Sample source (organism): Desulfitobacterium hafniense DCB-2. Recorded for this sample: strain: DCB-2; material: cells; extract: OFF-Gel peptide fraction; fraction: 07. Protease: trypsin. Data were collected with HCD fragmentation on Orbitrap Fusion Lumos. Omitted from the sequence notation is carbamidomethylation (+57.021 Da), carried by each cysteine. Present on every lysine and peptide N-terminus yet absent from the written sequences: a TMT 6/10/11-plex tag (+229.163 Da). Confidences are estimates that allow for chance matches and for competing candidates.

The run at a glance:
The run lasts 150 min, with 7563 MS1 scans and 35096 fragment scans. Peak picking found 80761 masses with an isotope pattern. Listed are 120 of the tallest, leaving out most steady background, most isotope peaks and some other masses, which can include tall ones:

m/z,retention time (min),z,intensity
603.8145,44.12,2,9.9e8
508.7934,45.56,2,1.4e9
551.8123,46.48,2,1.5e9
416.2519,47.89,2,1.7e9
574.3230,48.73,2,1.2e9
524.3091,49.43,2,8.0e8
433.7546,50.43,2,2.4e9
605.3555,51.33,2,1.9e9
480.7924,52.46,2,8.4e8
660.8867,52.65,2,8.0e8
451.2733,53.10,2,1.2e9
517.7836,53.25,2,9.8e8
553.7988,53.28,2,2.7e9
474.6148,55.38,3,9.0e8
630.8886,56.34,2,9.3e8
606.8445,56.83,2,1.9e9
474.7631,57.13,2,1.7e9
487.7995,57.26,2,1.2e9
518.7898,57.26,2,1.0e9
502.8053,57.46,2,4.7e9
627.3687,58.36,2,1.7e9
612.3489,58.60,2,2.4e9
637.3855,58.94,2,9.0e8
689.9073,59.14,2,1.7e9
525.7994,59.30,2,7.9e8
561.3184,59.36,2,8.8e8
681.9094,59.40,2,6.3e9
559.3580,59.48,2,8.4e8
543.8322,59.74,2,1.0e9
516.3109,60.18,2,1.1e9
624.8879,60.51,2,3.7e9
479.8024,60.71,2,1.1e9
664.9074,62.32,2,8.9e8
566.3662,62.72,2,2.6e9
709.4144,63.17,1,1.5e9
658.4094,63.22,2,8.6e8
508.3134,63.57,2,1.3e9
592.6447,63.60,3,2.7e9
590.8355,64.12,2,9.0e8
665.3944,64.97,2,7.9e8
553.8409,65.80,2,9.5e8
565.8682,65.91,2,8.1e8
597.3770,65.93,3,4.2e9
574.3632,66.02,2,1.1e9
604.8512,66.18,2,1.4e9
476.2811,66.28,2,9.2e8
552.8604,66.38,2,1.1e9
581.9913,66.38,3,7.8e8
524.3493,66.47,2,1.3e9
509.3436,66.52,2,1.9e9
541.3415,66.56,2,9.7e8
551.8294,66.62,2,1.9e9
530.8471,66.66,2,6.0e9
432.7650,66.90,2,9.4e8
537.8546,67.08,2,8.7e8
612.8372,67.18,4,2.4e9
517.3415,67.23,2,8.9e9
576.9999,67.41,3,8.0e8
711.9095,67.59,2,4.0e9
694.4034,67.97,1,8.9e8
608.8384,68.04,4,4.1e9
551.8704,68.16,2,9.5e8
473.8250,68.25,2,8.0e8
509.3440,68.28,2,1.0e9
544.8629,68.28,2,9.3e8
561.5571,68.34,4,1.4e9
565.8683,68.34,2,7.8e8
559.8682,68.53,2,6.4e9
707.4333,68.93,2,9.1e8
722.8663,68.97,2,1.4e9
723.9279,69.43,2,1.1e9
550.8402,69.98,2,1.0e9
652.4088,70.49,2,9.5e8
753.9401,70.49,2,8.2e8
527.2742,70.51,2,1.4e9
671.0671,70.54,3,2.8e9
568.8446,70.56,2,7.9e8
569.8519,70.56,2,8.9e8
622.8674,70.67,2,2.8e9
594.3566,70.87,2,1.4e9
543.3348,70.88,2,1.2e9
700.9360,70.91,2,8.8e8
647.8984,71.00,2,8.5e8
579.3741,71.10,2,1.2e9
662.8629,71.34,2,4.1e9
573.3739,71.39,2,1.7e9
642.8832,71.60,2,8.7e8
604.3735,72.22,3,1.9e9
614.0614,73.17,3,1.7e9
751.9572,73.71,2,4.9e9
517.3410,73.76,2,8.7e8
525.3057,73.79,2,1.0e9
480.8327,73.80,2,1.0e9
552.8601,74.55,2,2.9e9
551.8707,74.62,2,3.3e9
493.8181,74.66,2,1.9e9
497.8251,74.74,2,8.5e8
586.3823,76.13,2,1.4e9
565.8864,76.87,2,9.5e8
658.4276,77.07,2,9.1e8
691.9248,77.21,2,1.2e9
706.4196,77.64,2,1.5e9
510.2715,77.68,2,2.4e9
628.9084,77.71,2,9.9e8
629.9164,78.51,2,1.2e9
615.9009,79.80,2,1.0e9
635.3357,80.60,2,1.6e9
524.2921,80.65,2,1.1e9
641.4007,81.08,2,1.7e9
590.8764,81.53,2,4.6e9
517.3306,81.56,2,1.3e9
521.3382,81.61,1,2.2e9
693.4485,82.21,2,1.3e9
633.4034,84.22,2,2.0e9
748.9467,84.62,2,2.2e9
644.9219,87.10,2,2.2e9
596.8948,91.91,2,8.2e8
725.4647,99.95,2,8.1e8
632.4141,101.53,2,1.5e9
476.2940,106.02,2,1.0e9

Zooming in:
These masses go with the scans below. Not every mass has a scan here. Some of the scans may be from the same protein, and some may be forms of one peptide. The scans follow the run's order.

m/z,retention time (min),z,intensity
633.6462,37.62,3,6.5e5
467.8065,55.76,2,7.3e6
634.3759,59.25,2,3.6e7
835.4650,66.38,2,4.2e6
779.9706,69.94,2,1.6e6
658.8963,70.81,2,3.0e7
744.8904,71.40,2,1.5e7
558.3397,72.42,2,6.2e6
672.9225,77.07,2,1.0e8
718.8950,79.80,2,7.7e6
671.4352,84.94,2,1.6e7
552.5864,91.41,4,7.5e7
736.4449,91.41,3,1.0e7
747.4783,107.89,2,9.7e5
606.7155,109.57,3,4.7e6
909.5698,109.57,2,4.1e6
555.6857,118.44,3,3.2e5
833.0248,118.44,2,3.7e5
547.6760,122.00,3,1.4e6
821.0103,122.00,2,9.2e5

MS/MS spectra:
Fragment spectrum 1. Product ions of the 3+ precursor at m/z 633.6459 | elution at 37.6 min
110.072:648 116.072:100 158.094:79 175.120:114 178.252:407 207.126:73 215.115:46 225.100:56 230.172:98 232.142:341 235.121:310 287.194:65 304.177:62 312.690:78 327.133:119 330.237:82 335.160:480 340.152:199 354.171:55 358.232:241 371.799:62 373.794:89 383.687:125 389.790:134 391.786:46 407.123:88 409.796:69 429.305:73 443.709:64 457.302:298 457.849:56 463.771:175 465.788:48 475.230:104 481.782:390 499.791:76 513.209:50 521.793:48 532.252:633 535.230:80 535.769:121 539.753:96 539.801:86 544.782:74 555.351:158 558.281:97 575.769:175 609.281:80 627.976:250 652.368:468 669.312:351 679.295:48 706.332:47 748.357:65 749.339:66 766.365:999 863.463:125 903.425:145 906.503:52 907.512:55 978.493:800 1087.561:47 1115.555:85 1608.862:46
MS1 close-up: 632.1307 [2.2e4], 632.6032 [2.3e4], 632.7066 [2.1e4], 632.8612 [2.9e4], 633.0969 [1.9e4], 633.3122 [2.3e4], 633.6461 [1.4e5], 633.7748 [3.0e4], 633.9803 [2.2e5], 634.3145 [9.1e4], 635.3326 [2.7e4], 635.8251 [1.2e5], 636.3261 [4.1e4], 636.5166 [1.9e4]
Peak annotations: -
Interpretation: unassigned

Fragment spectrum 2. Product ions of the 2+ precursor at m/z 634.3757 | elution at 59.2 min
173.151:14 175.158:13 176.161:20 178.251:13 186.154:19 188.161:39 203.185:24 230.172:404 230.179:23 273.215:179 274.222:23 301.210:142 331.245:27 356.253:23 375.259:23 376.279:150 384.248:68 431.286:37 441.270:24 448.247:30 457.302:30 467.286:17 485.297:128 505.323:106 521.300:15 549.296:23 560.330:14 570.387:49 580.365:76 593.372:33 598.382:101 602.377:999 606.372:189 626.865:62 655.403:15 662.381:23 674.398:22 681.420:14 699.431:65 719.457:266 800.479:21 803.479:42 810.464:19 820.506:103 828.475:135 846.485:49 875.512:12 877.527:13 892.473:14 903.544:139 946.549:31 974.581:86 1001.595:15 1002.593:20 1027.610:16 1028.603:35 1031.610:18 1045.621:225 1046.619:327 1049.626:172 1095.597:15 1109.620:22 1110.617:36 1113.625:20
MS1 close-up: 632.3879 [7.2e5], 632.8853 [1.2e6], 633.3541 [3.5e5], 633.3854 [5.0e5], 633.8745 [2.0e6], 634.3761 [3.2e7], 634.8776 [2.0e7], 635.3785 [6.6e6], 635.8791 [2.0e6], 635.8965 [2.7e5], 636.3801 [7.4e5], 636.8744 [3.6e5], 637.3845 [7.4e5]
Peak annotations: 230.172 cleaved tag | 273.215 a1 | 301.210 b1 | 376.279 y1 | 384.248 b2-CH4SO | 448.247 b2 | 485.297 b3-CH4SO | 505.323 y2 | 521.300 a3 | 549.296 b3 | 598.382 b4-CH4SO | 602.377 precursor-CH4SO²⁺ | 606.372 y3 | 662.381 b4 | 699.431 b5-CH4SO | 719.457 y4 | 803.479 y5-NH3 | 820.506 y5 | 828.475 b6-CH4SO | 892.473 b6 | 903.544 y6-CH4SO
Interpretation: AM(ox)TITEK, very strong
From: 3-isopropylmalate dehydratase large subunit (leuC, Q24XT4)

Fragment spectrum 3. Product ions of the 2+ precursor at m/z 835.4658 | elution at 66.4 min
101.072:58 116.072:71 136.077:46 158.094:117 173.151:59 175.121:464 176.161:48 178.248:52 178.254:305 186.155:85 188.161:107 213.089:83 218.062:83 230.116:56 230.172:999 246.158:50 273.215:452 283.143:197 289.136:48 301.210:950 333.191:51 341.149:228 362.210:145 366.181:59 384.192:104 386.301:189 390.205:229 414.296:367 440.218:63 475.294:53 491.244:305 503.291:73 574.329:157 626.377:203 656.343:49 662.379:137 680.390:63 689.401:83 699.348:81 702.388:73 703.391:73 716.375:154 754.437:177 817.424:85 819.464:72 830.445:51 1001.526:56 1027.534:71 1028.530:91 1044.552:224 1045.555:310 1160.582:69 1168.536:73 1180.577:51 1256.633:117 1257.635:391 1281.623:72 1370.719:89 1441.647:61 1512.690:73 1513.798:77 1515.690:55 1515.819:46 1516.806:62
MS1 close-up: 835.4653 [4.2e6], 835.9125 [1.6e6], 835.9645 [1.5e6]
Peak annotations: 101.072 imm Q | 158.094 y1-NH3 | 175.121 y1 | 230.172 cleaved tag | 246.158 y2 | 273.215 a1 | 283.143 internal PGQ | 301.210 b1 | 333.191 y3 | 341.149 internal PDQ | 384.192 internal TPGQ | 386.301 a2 | 414.296 b2 | 440.218 internal PDQV | 626.377 b4 | 699.348 y7-NH3 | 716.375 y7 | 754.437 b5 | 817.424 y8 | 1027.534 y10-NH3 | 1028.530 y10-NH3 isotope | 1044.552 y10 | 1256.633 y12
Interpretation: ALPDQVTPGQTSAR, very strong
From: Uncharacterized protein (Dhaf_2558, B8FV76)

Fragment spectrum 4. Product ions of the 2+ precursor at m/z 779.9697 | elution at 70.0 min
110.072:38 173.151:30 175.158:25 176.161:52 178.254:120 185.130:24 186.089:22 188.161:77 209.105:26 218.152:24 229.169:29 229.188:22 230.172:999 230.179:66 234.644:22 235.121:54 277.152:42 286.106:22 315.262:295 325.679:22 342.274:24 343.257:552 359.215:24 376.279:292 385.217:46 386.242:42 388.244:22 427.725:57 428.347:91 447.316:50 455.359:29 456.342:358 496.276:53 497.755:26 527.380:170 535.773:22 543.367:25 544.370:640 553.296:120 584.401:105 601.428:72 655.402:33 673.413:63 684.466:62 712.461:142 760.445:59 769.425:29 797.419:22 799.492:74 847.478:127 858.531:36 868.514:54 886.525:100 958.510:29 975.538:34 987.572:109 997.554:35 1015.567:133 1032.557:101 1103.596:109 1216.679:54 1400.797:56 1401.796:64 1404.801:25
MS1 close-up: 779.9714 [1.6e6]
Peak annotations: 185.130 internal IA | 186.089 internal GQ | 230.172 cleaved tag | 315.262 a1 | 343.257 b1 | 376.279 y1 | 428.347 a2 | 447.316 y2 | 456.342 b2 | 527.380 b3 | 544.370 y3 | 584.401 b4 | 655.402 y4-H2O | 673.413 y4 | 684.466 a5 | 712.461 b5 | 760.445 y5 | 799.492 b6 | 847.478 y6 | 858.531 a7 | 868.514 b7-H2O | 886.525 b7 | 958.510 y7-NH3 | 975.538 y7 | 987.572 a8 | 997.554 b8-H2O | 1015.567 b8 | 1032.557 y8 | 1103.596 y9 | 1216.679 y10
Interpretation: LIAGQSSEPAK, very strong
From: Cobyrinic acid ac-diamide synthase (Dhaf_1984, B8FRA9)

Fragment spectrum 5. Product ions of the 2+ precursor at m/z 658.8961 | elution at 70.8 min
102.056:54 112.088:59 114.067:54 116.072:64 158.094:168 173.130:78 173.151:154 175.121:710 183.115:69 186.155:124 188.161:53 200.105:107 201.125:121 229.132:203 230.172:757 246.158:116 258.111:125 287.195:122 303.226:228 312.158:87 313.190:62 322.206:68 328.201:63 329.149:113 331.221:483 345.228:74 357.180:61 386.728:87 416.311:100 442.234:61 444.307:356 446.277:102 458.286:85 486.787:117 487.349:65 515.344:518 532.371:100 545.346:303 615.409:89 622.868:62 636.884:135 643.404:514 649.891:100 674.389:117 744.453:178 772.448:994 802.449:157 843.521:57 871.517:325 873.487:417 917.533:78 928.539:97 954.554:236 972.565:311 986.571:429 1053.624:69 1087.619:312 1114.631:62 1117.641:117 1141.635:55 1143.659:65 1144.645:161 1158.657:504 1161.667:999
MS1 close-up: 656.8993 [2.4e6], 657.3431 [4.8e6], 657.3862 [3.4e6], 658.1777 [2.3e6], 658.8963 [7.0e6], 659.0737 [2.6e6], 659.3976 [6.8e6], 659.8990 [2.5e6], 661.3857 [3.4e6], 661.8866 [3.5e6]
Peak annotations: 102.056 imm E | 112.088 imm R-NH3 | 158.094 y1-NH3 | 173.130 internal VT-CO | 175.121 y1 | 183.115 internal VT-H2O | 200.105 internal AQ | 201.125 internal VT | 229.132 y2-NH3 | 230.172 cleaved tag | 246.158 y2 | 258.111 internal QE | 303.226 a1 | 313.190 internal LAQ | 328.201 y3-NH3 | 329.149 internal AQE | 331.221 b1 | 345.228 y3 | 357.180 internal QEV | 416.311 a2 | 442.234 internal LAQE | 444.307 b2 | 446.277 y4 | 487.349 a3 | 515.344 b3 | 545.346 y5 | 615.409 a4 | 643.404 b4 | 649.891 precursor-H2O²⁺ | 674.389 y6 | 744.453 a5 | 772.448 b5 | 802.449 y7 | 843.521 a6 | 871.517 b6 | 873.487 y8 | 954.554 b7-H2O | 972.565 b7 | 986.571 y9 | 1053.624 b8-H2O
Interpretation: TLAQEVTVAR, very strong
From: FAD dependent oxidoreductase (Dhaf_3145, B8G1B5)

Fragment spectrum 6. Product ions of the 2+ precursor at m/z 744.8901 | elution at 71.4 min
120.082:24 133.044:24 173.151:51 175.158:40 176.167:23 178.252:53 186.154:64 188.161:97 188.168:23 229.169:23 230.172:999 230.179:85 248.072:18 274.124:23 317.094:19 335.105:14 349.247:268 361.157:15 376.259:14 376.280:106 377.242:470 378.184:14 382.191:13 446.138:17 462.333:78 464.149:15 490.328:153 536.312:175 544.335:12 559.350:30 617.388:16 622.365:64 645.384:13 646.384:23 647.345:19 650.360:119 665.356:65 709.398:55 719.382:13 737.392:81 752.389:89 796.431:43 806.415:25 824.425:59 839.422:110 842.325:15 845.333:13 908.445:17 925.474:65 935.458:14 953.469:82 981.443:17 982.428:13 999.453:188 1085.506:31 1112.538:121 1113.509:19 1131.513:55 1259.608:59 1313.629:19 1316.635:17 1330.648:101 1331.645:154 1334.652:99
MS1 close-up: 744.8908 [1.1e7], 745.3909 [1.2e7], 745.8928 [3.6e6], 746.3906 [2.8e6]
Peak annotations: 120.082 imm F | 133.044 imm C(cam) | 230.172 cleaved tag | 248.072 internal CS | 274.124 internal IC | 317.094 internal CSS-H2O | 335.105 internal CSS | 349.247 a1 | 361.157 internal ICS | 376.280 y1 | 377.242 b1 | 462.333 a2 | 464.149 internal CSSE | 490.328 b2 | 536.312 y2 | 622.365 a3 | 647.345 y3-H2O | 650.360 b3 | 665.356 y3 | 709.398 a4 | 719.382 b4-H2O | 737.392 b4 | 752.389 y4 | 796.431 a5 | 806.415 b5-H2O | 824.425 b5 | 839.422 y5 | 925.474 a6 | 935.458 b6-H2O | 953.469 b6 | 981.443 y6-H2O | 982.428 y6-NH3 | 999.453 y6 | 1085.506 a7 | 1112.538 y7 | 1113.509 b7
Interpretation: FICSSECK, very strong
From: DUF177 domain-containing protein (Dhaf_3825, B8FRT1)

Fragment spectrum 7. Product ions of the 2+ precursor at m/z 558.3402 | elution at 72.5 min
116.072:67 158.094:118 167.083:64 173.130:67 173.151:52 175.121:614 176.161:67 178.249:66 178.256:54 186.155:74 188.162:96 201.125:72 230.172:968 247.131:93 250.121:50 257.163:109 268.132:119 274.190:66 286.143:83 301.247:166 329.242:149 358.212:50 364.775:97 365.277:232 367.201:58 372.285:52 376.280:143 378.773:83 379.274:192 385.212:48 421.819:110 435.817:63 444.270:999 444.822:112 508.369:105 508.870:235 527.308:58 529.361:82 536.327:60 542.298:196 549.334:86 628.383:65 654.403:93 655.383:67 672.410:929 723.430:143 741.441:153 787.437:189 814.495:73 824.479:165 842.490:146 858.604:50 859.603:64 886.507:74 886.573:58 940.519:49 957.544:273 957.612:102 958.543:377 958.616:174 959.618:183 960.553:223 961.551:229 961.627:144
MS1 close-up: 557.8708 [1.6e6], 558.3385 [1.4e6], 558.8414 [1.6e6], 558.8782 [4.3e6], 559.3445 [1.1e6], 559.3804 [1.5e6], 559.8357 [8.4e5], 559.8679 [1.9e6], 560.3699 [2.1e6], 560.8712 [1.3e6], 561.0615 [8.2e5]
Peak annotations: 158.094 y1-NH3 | 173.130 internal TV-CO | 175.121 y1 | 201.125 internal TV | 230.172 cleaved tag | 257.163 y2-NH3 | 268.132 internal PST-H2O | 274.190 y2 | 286.143 internal PST | 301.247 a1 | 329.242 b1 | 358.212 y3-NH3 | 385.212 internal PSTV | 444.270 b2 | 529.361 a3 | 542.298 y5-NH3 | 549.334 precursor-H2O²⁺ | 654.403 b4 | 655.383 y6-NH3 | 672.410 y6 | 723.430 b5-H2O | 741.441 b5 | 787.437 y7 | 814.495 a6 | 824.479 b6-H2O | 842.490 b6
Interpretation: VDIPSTVR, very strong
From: S-adenosylmethionine synthase (metK, B8FSB9)

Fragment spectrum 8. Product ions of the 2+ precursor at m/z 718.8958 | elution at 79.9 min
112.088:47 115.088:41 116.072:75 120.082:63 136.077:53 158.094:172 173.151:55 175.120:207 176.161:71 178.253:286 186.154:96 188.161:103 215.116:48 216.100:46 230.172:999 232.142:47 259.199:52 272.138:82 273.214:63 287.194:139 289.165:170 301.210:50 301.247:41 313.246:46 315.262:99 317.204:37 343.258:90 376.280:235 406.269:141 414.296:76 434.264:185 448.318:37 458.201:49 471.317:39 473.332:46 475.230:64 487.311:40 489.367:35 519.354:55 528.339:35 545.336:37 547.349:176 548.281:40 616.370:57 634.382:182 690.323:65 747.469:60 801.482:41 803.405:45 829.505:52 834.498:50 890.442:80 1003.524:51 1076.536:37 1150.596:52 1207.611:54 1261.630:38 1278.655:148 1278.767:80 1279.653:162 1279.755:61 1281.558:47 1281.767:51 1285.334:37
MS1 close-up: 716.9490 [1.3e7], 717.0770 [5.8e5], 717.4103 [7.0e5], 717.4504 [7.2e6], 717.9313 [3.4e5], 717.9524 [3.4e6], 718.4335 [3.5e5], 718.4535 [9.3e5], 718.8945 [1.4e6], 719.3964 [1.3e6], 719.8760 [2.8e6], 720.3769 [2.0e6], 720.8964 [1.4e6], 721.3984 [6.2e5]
Peak annotations: 112.088 imm R-NH3 | 120.082 imm F | 158.094 y1-NH3 | 175.120 y1 | 215.116 y2-NH3 | 230.172 cleaved tag | 232.142 y2 | 259.199 a1 | 272.138 y3-NH3 | 287.194 b1 | 289.165 y3 | 406.269 a2 | 434.264 b2 | 458.201 y5-NH3 | 475.230 y5 | 519.354 a3 | 547.349 b3 | 616.370 b4-H2O | 634.382 b4 | 690.323 y7 | 747.469 b5 | 803.405 y8 | 834.498 b6 | 890.442 y9 | 1003.524 y10 | 1150.596 y11
Interpretation: GFISLSQGEGGR, very strong
From: Uncharacterized protein (Dhaf_2558, B8FV76)

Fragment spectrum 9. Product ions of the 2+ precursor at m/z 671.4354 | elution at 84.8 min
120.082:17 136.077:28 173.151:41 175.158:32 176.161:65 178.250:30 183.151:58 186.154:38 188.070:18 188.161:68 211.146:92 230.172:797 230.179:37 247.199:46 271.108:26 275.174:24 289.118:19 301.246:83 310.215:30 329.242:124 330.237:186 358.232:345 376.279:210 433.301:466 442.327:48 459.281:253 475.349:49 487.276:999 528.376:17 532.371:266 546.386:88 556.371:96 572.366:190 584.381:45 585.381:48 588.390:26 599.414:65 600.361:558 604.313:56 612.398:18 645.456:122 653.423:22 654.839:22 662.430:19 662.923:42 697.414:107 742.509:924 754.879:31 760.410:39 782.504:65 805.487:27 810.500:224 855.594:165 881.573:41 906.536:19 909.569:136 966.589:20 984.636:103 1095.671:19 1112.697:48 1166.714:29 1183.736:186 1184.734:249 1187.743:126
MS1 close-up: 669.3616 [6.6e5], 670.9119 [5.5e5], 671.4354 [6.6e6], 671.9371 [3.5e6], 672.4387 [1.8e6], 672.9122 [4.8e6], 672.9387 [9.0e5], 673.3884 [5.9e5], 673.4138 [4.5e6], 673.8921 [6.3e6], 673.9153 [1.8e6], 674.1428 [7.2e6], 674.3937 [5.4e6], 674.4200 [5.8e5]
Peak annotations: 183.151 internal LP-CO | 211.146 internal LP | 230.172 cleaved tag | 310.215 internal PLV | 330.237 a1 | 358.232 b1 | 376.279 y1 | 433.301 y2 | 459.281 a2 | 487.276 b2 | 532.371 y3 | 572.366 a3 | 600.361 b3 | 645.456 y4 | 662.430 precursor-H2O²⁺ | 662.923 precursor-NH3²⁺ | 697.414 b4 | 742.509 y5 | 782.504 a5 | 810.500 b5 | 855.594 y6 | 881.573 a6 | 909.569 b6 | 966.589 b7 | 984.636 y7
Interpretation: QELPLVGK, very strong
From: Cobyrinic acid ac-diamide synthase (Dhaf_1984, B8FRA9)

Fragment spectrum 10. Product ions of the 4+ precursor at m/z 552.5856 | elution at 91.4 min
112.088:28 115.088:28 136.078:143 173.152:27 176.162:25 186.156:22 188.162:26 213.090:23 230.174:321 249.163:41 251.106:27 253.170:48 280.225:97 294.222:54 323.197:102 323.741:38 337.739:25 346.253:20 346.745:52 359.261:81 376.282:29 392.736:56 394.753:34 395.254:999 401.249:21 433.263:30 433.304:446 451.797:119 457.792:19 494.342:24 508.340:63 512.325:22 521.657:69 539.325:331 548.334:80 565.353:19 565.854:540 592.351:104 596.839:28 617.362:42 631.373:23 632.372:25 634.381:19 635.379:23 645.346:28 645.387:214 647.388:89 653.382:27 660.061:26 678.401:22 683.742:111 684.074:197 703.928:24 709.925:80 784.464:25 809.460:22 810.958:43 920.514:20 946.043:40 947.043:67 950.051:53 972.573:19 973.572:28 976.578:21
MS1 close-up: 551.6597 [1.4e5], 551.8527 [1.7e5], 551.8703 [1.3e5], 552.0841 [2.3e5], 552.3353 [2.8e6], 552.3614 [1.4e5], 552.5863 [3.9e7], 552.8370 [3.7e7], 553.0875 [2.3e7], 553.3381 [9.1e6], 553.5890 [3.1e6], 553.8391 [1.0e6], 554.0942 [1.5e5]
Peak annotations: 112.088 imm R-NH3 | 136.078 imm Y | 213.090 internal PD | 230.174 cleaved tag | 294.222 b1²⁺ | 323.197 y4²⁺ | 337.739 b2²⁺ | 376.282 y1 | 392.736 y5-NH3²⁺ | 395.254 b3²⁺ | 401.249 y5²⁺ | 433.263 internal YLR | 433.304 y2 | 451.797 b4²⁺ | 457.792 y6²⁺ | 508.340 b5²⁺ | 521.657 b9³⁺ | 539.325 y7²⁺ | 548.334 y3 | 565.854 b6²⁺ | 592.351 b11³⁺ | 596.839 y8²⁺ | 645.387 y4 | 647.388 b7²⁺ | 653.382 y9²⁺ | 703.928 b8²⁺ | 709.925 y10²⁺ | 784.464 y5-NH3 | 810.958 y12²⁺
Interpretation: KSDILDYLRPDGK, very strong
From: S-adenosylmethionine synthase (metK, B8FSB9)

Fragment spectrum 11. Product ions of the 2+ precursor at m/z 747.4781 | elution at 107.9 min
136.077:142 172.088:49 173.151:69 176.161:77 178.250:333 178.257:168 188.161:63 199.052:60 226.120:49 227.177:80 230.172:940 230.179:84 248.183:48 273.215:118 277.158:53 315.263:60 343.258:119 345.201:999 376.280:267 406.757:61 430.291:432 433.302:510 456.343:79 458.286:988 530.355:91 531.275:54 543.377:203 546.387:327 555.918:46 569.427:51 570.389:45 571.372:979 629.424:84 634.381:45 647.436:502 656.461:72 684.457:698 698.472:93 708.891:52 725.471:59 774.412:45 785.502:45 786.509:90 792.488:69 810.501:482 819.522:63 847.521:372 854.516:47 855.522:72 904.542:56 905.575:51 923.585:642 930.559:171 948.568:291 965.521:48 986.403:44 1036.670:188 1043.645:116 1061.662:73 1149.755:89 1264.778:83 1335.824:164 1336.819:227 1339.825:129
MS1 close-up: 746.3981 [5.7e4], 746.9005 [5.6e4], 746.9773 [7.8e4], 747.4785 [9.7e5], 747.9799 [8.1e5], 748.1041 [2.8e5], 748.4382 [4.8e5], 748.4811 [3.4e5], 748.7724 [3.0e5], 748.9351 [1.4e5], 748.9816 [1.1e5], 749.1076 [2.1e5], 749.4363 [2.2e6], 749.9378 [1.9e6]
Peak annotations: 136.077 imm Y | 227.177 internal LI | 230.172 cleaved tag | 277.158 internal LY | 345.201 b1 | 376.280 y1 | 430.291 a2 | 433.302 y2 | 458.286 b2 | 543.377 a3 | 546.387 y3 | 571.372 b3 | 629.424 y4-H2O | 647.436 y4 | 656.461 a4 | 684.457 b4 | 792.488 y5-H2O | 810.501 y5 | 819.522 a5 | 847.521 b5 | 905.575 y6-H2O | 923.585 y6 | 930.559 b6-H2O | 948.568 b6 | 1036.670 y7 | 1043.645 b7-H2O | 1061.662 b7 | 1149.755 y8
Interpretation: DLILYTIGK, very strong
From: 3-isopropylmalate dehydratase large subunit (leuC, Q24XT4)

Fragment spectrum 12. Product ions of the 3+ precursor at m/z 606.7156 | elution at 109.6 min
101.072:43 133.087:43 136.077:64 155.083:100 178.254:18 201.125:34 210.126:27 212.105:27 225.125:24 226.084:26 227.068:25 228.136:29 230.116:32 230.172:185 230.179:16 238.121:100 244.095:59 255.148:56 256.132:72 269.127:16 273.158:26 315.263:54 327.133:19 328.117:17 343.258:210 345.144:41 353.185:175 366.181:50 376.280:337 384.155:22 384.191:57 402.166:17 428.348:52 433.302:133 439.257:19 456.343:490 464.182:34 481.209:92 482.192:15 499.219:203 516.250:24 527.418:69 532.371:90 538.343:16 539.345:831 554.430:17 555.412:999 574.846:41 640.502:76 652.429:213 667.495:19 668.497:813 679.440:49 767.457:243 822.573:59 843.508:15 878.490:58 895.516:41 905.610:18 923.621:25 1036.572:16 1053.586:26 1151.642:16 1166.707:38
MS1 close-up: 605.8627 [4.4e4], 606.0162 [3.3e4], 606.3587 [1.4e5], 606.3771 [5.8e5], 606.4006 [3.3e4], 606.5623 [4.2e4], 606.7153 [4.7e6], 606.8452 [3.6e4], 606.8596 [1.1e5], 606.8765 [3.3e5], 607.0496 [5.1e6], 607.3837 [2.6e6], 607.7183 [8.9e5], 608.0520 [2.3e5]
Peak annotations: 101.072 imm Q | 136.077 imm Y | 155.083 internal PG | 212.105 internal TQ-H2O | 230.116 internal TQ | 230.172 cleaved tag | 238.121 internal PGT-H2O | 244.095 internal QD | 256.132 internal PGT | 315.263 a1 | 327.133 internal TQD-H2O | 343.258 b1 | 345.144 internal TQD | 376.280 y1 | 384.191 internal PGTQ | 402.166 internal GTQD | 428.348 a2 | 439.257 y5-H2O²⁺ | 456.343 b2 | 499.219 internal PGTQD | 527.418 a3 | 539.345 y2 | 555.412 b3 | 640.502 a4 | 652.429 y3 | 668.497 b4 | 767.457 y4 | 822.573 b6 | 878.490 y5-NH3 | 895.516 y5 | 905.610 b7-H2O | 923.621 b7 | 1053.586 y7 | 1166.707 b9
Interpretation: LIVIPGTQDIYK, very strong
From: 3-isopropylmalate dehydratase large subunit (leuC, Q24XT4)

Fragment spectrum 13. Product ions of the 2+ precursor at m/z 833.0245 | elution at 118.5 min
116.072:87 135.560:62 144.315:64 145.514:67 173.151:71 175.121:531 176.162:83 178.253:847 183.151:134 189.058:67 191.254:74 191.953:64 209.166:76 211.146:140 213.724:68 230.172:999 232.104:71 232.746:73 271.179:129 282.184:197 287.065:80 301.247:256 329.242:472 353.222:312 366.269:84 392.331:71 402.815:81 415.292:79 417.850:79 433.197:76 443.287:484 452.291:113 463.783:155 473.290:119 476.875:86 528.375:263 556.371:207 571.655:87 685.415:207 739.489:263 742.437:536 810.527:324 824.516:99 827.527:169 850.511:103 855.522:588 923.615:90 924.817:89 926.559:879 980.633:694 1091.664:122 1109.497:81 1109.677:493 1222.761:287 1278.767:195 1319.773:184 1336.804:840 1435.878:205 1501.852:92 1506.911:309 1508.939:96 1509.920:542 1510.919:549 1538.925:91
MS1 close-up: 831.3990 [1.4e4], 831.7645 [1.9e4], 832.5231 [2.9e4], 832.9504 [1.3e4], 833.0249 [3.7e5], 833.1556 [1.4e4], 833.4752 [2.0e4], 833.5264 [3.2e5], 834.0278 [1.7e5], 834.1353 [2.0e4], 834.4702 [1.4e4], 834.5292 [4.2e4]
Peak annotations: 175.121 y1 | 183.151 internal PL-CO | 211.146 internal PL | 230.172 cleaved tag | 271.179 y2-NH3 | 282.184 internal IAP | 301.247 a1 | 329.242 b1 | 353.222 internal APLA | 415.292 a2 | 443.287 b2 | 452.291 internal PLAAV | 528.375 a3 | 556.371 b3 | 685.415 b4 | 739.489 y7 | 742.437 b5 | 810.527 y8 | 824.516 precursor-NH3²⁺ | 827.527 a6 | 855.522 b6 | 923.615 y9 | 926.559 b7 | 980.633 y10 | 1091.664 y11-H2O | 1109.677 y11 | 1222.761 y12 | 1278.767 b11 | 1319.773 y13-NH3 | 1336.804 y13
Interpretation: VNLEGIAPLAAVIR, very strong
From: FAD dependent oxidoreductase (Dhaf_3145, B8G1B5)

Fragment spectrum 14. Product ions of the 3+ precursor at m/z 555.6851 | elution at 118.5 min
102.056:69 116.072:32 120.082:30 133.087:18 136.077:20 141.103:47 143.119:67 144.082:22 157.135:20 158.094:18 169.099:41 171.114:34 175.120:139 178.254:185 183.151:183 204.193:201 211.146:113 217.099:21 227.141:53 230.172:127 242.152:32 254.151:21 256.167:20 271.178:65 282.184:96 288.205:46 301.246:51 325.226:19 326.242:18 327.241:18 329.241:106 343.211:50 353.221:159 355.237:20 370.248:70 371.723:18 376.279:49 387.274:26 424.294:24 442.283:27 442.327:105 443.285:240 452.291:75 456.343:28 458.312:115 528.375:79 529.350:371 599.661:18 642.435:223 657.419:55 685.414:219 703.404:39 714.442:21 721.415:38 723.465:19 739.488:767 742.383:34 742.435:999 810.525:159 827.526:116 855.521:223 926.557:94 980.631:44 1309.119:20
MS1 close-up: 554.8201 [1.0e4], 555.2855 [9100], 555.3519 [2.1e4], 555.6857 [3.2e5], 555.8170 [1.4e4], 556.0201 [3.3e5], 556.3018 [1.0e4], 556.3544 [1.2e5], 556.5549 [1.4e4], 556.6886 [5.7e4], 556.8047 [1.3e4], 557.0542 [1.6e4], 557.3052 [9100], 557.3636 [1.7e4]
The same neutral mass as scan 13, at another charge and at about the same time. Shared peaks include that scan's b4, b5, b6, b7, y1, y7, y8 and y10.
Peak annotations: 102.056 imm E | 141.103 internal AP-CO | 143.119 internal GI-CO | 158.094 y1-NH3 | 169.099 internal AP | 171.114 internal GI | 175.120 y1 | 183.151 internal PL-CO | 211.146 internal PL | 230.172 cleaved tag | 242.152 internal GIA | 256.167 internal LAA | 271.178 y2-NH3 | 282.184 internal IAP | 288.205 y2 | 301.246 a1 | 329.241 b1 | 353.221 internal APLA | 355.237 internal LAAV | 370.248 y7²⁺ | 387.274 y3 | 443.285 b2 | 452.291 internal PLAAV | 458.312 y4 | 528.375 a3 | 529.350 y5 | 642.435 y6 | 657.419 a4 | 685.414 b4 | 714.442 a5 | 739.488 y7 | 742.435 b5 | 810.525 y8 | 827.526 a6 | 855.521 b6 | 926.557 b7 | 980.631 y10
Interpretation: VNLEGIAPLAAVIR, very strong
From: FAD dependent oxidoreductase (Dhaf_3145, B8G1B5)

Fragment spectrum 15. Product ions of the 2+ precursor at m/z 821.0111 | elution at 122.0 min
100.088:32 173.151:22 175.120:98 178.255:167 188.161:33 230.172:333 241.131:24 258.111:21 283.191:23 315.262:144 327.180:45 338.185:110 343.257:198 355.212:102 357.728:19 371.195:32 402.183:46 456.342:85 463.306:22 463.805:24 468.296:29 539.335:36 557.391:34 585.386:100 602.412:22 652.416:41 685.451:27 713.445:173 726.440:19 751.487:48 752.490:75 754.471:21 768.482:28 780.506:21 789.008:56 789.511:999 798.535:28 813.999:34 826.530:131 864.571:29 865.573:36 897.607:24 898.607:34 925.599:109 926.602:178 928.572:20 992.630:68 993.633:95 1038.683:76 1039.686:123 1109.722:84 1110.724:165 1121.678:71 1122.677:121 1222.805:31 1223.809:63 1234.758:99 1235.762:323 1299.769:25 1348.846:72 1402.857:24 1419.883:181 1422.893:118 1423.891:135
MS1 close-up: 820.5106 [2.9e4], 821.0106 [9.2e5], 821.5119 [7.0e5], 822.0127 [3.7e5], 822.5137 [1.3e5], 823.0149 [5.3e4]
Peak annotations: 175.120 y1 | 230.172 cleaved tag | 315.262 a1 | 343.257 b1 | 355.212 y3-CH4SO | 371.195 internal LEQ | 402.183 y3-NH3 | 456.342 b2 | 468.296 y4-CH4SO | 539.335 y5-CH4SO | 557.391 a3 | 585.386 b3 | 652.416 y6-CH4SO | 685.451 a4 | 713.445 b4 | 751.487 y7-CH4SO | 789.008 precursor-CH4SO²⁺ | 798.535 a5 | 826.530 b5 | 864.571 y8-CH4SO | 897.607 a6 | 925.599 b6 | 928.572 y8 | 992.630 y9-CH4SO | 1038.683 b7 | 1109.722 b8 | 1121.678 y10-CH4SO | 1222.805 b9 | 1234.758 y11-CH4SO
Interpretation: ILEQIVLALPM(ox)R, very strong
From: DUF177 domain-containing protein (Dhaf_3825, B8FRT1)

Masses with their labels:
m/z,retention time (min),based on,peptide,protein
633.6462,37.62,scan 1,unlabelled,-
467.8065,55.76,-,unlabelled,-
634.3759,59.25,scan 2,AM(ox)TITEK,leuC
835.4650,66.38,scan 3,ALPDQVTPGQTSAR,Uncharacterized protein (B8FV76)
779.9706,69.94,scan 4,LIAGQSSEPAK,Cobyrinic acid ac-diamide synthase (B8FRA9)
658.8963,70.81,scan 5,TLAQEVTVAR,FAD dependent oxidoreductase (B8G1B5)
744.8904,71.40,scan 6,FICSSECK,DUF177 domain-containing protein (B8FRT1)
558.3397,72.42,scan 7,VDIPSTVR,metK
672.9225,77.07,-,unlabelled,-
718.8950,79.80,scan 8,GFISLSQGEGGR,Uncharacterized protein (B8FV76)
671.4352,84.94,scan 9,QELPLVGK,Cobyrinic acid ac-diamide synthase (B8FRA9)
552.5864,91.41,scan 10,KSDILDYLRPDGK,metK
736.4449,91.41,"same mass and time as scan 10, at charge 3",KSDILDYLRPDGK,metK
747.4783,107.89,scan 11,DLILYTIGK,leuC
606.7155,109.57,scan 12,LIVIPGTQDIYK,leuC
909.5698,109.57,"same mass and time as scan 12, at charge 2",LIVIPGTQDIYK,leuC
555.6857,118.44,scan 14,VNLEGIAPLAAVIR,FAD dependent oxidoreductase (B8G1B5)
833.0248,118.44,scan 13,VNLEGIAPLAAVIR,FAD dependent oxidoreductase (B8G1B5)
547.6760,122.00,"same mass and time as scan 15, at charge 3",ILEQIVLALPM(ox)R,DUF177 domain-containing protein (B8FRT1)
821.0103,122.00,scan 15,ILEQIVLALPM(ox)R,DUF177 domain-containing protein (B8FRT1)

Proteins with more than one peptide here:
- Scans 2, 11 and 12: 3 peptides of 3-isopropylmalate dehydratase large subunit (leuC, Q24XT4). These scans cover residues 2-8, 178-186 and 327-338 of its 421 residues.
- Scans 3 and 8: 2 peptides of Uncharacterized protein (Dhaf_2558, B8FV76). These scans cover residues 296-307 and 316-329 of its 640 residues.
- Scans 4 and 9: 2 peptides of Cobyrinic acid ac-diamide synthase (Dhaf_1984, B8FRA9). These scans cover residues 43-53 and 239-246 of its 287 residues.
- Scans 5, 13 and 14: 2 peptides of FAD dependent oxidoreductase (Dhaf_3145, B8G1B5). These scans cover residues 282-295 and 594-603 of its 769 residues.
- Scans 6 and 15: 2 peptides of DUF177 domain-containing protein (Dhaf_3825, B8FRT1). These scans cover residues 114-133 of its 169 residues.
- Scans 7 and 10: 2 peptides of S-adenosylmethionine synthase (metK, B8FSB9). These scans cover residues 63-70 and 165-177 of its 396 residues.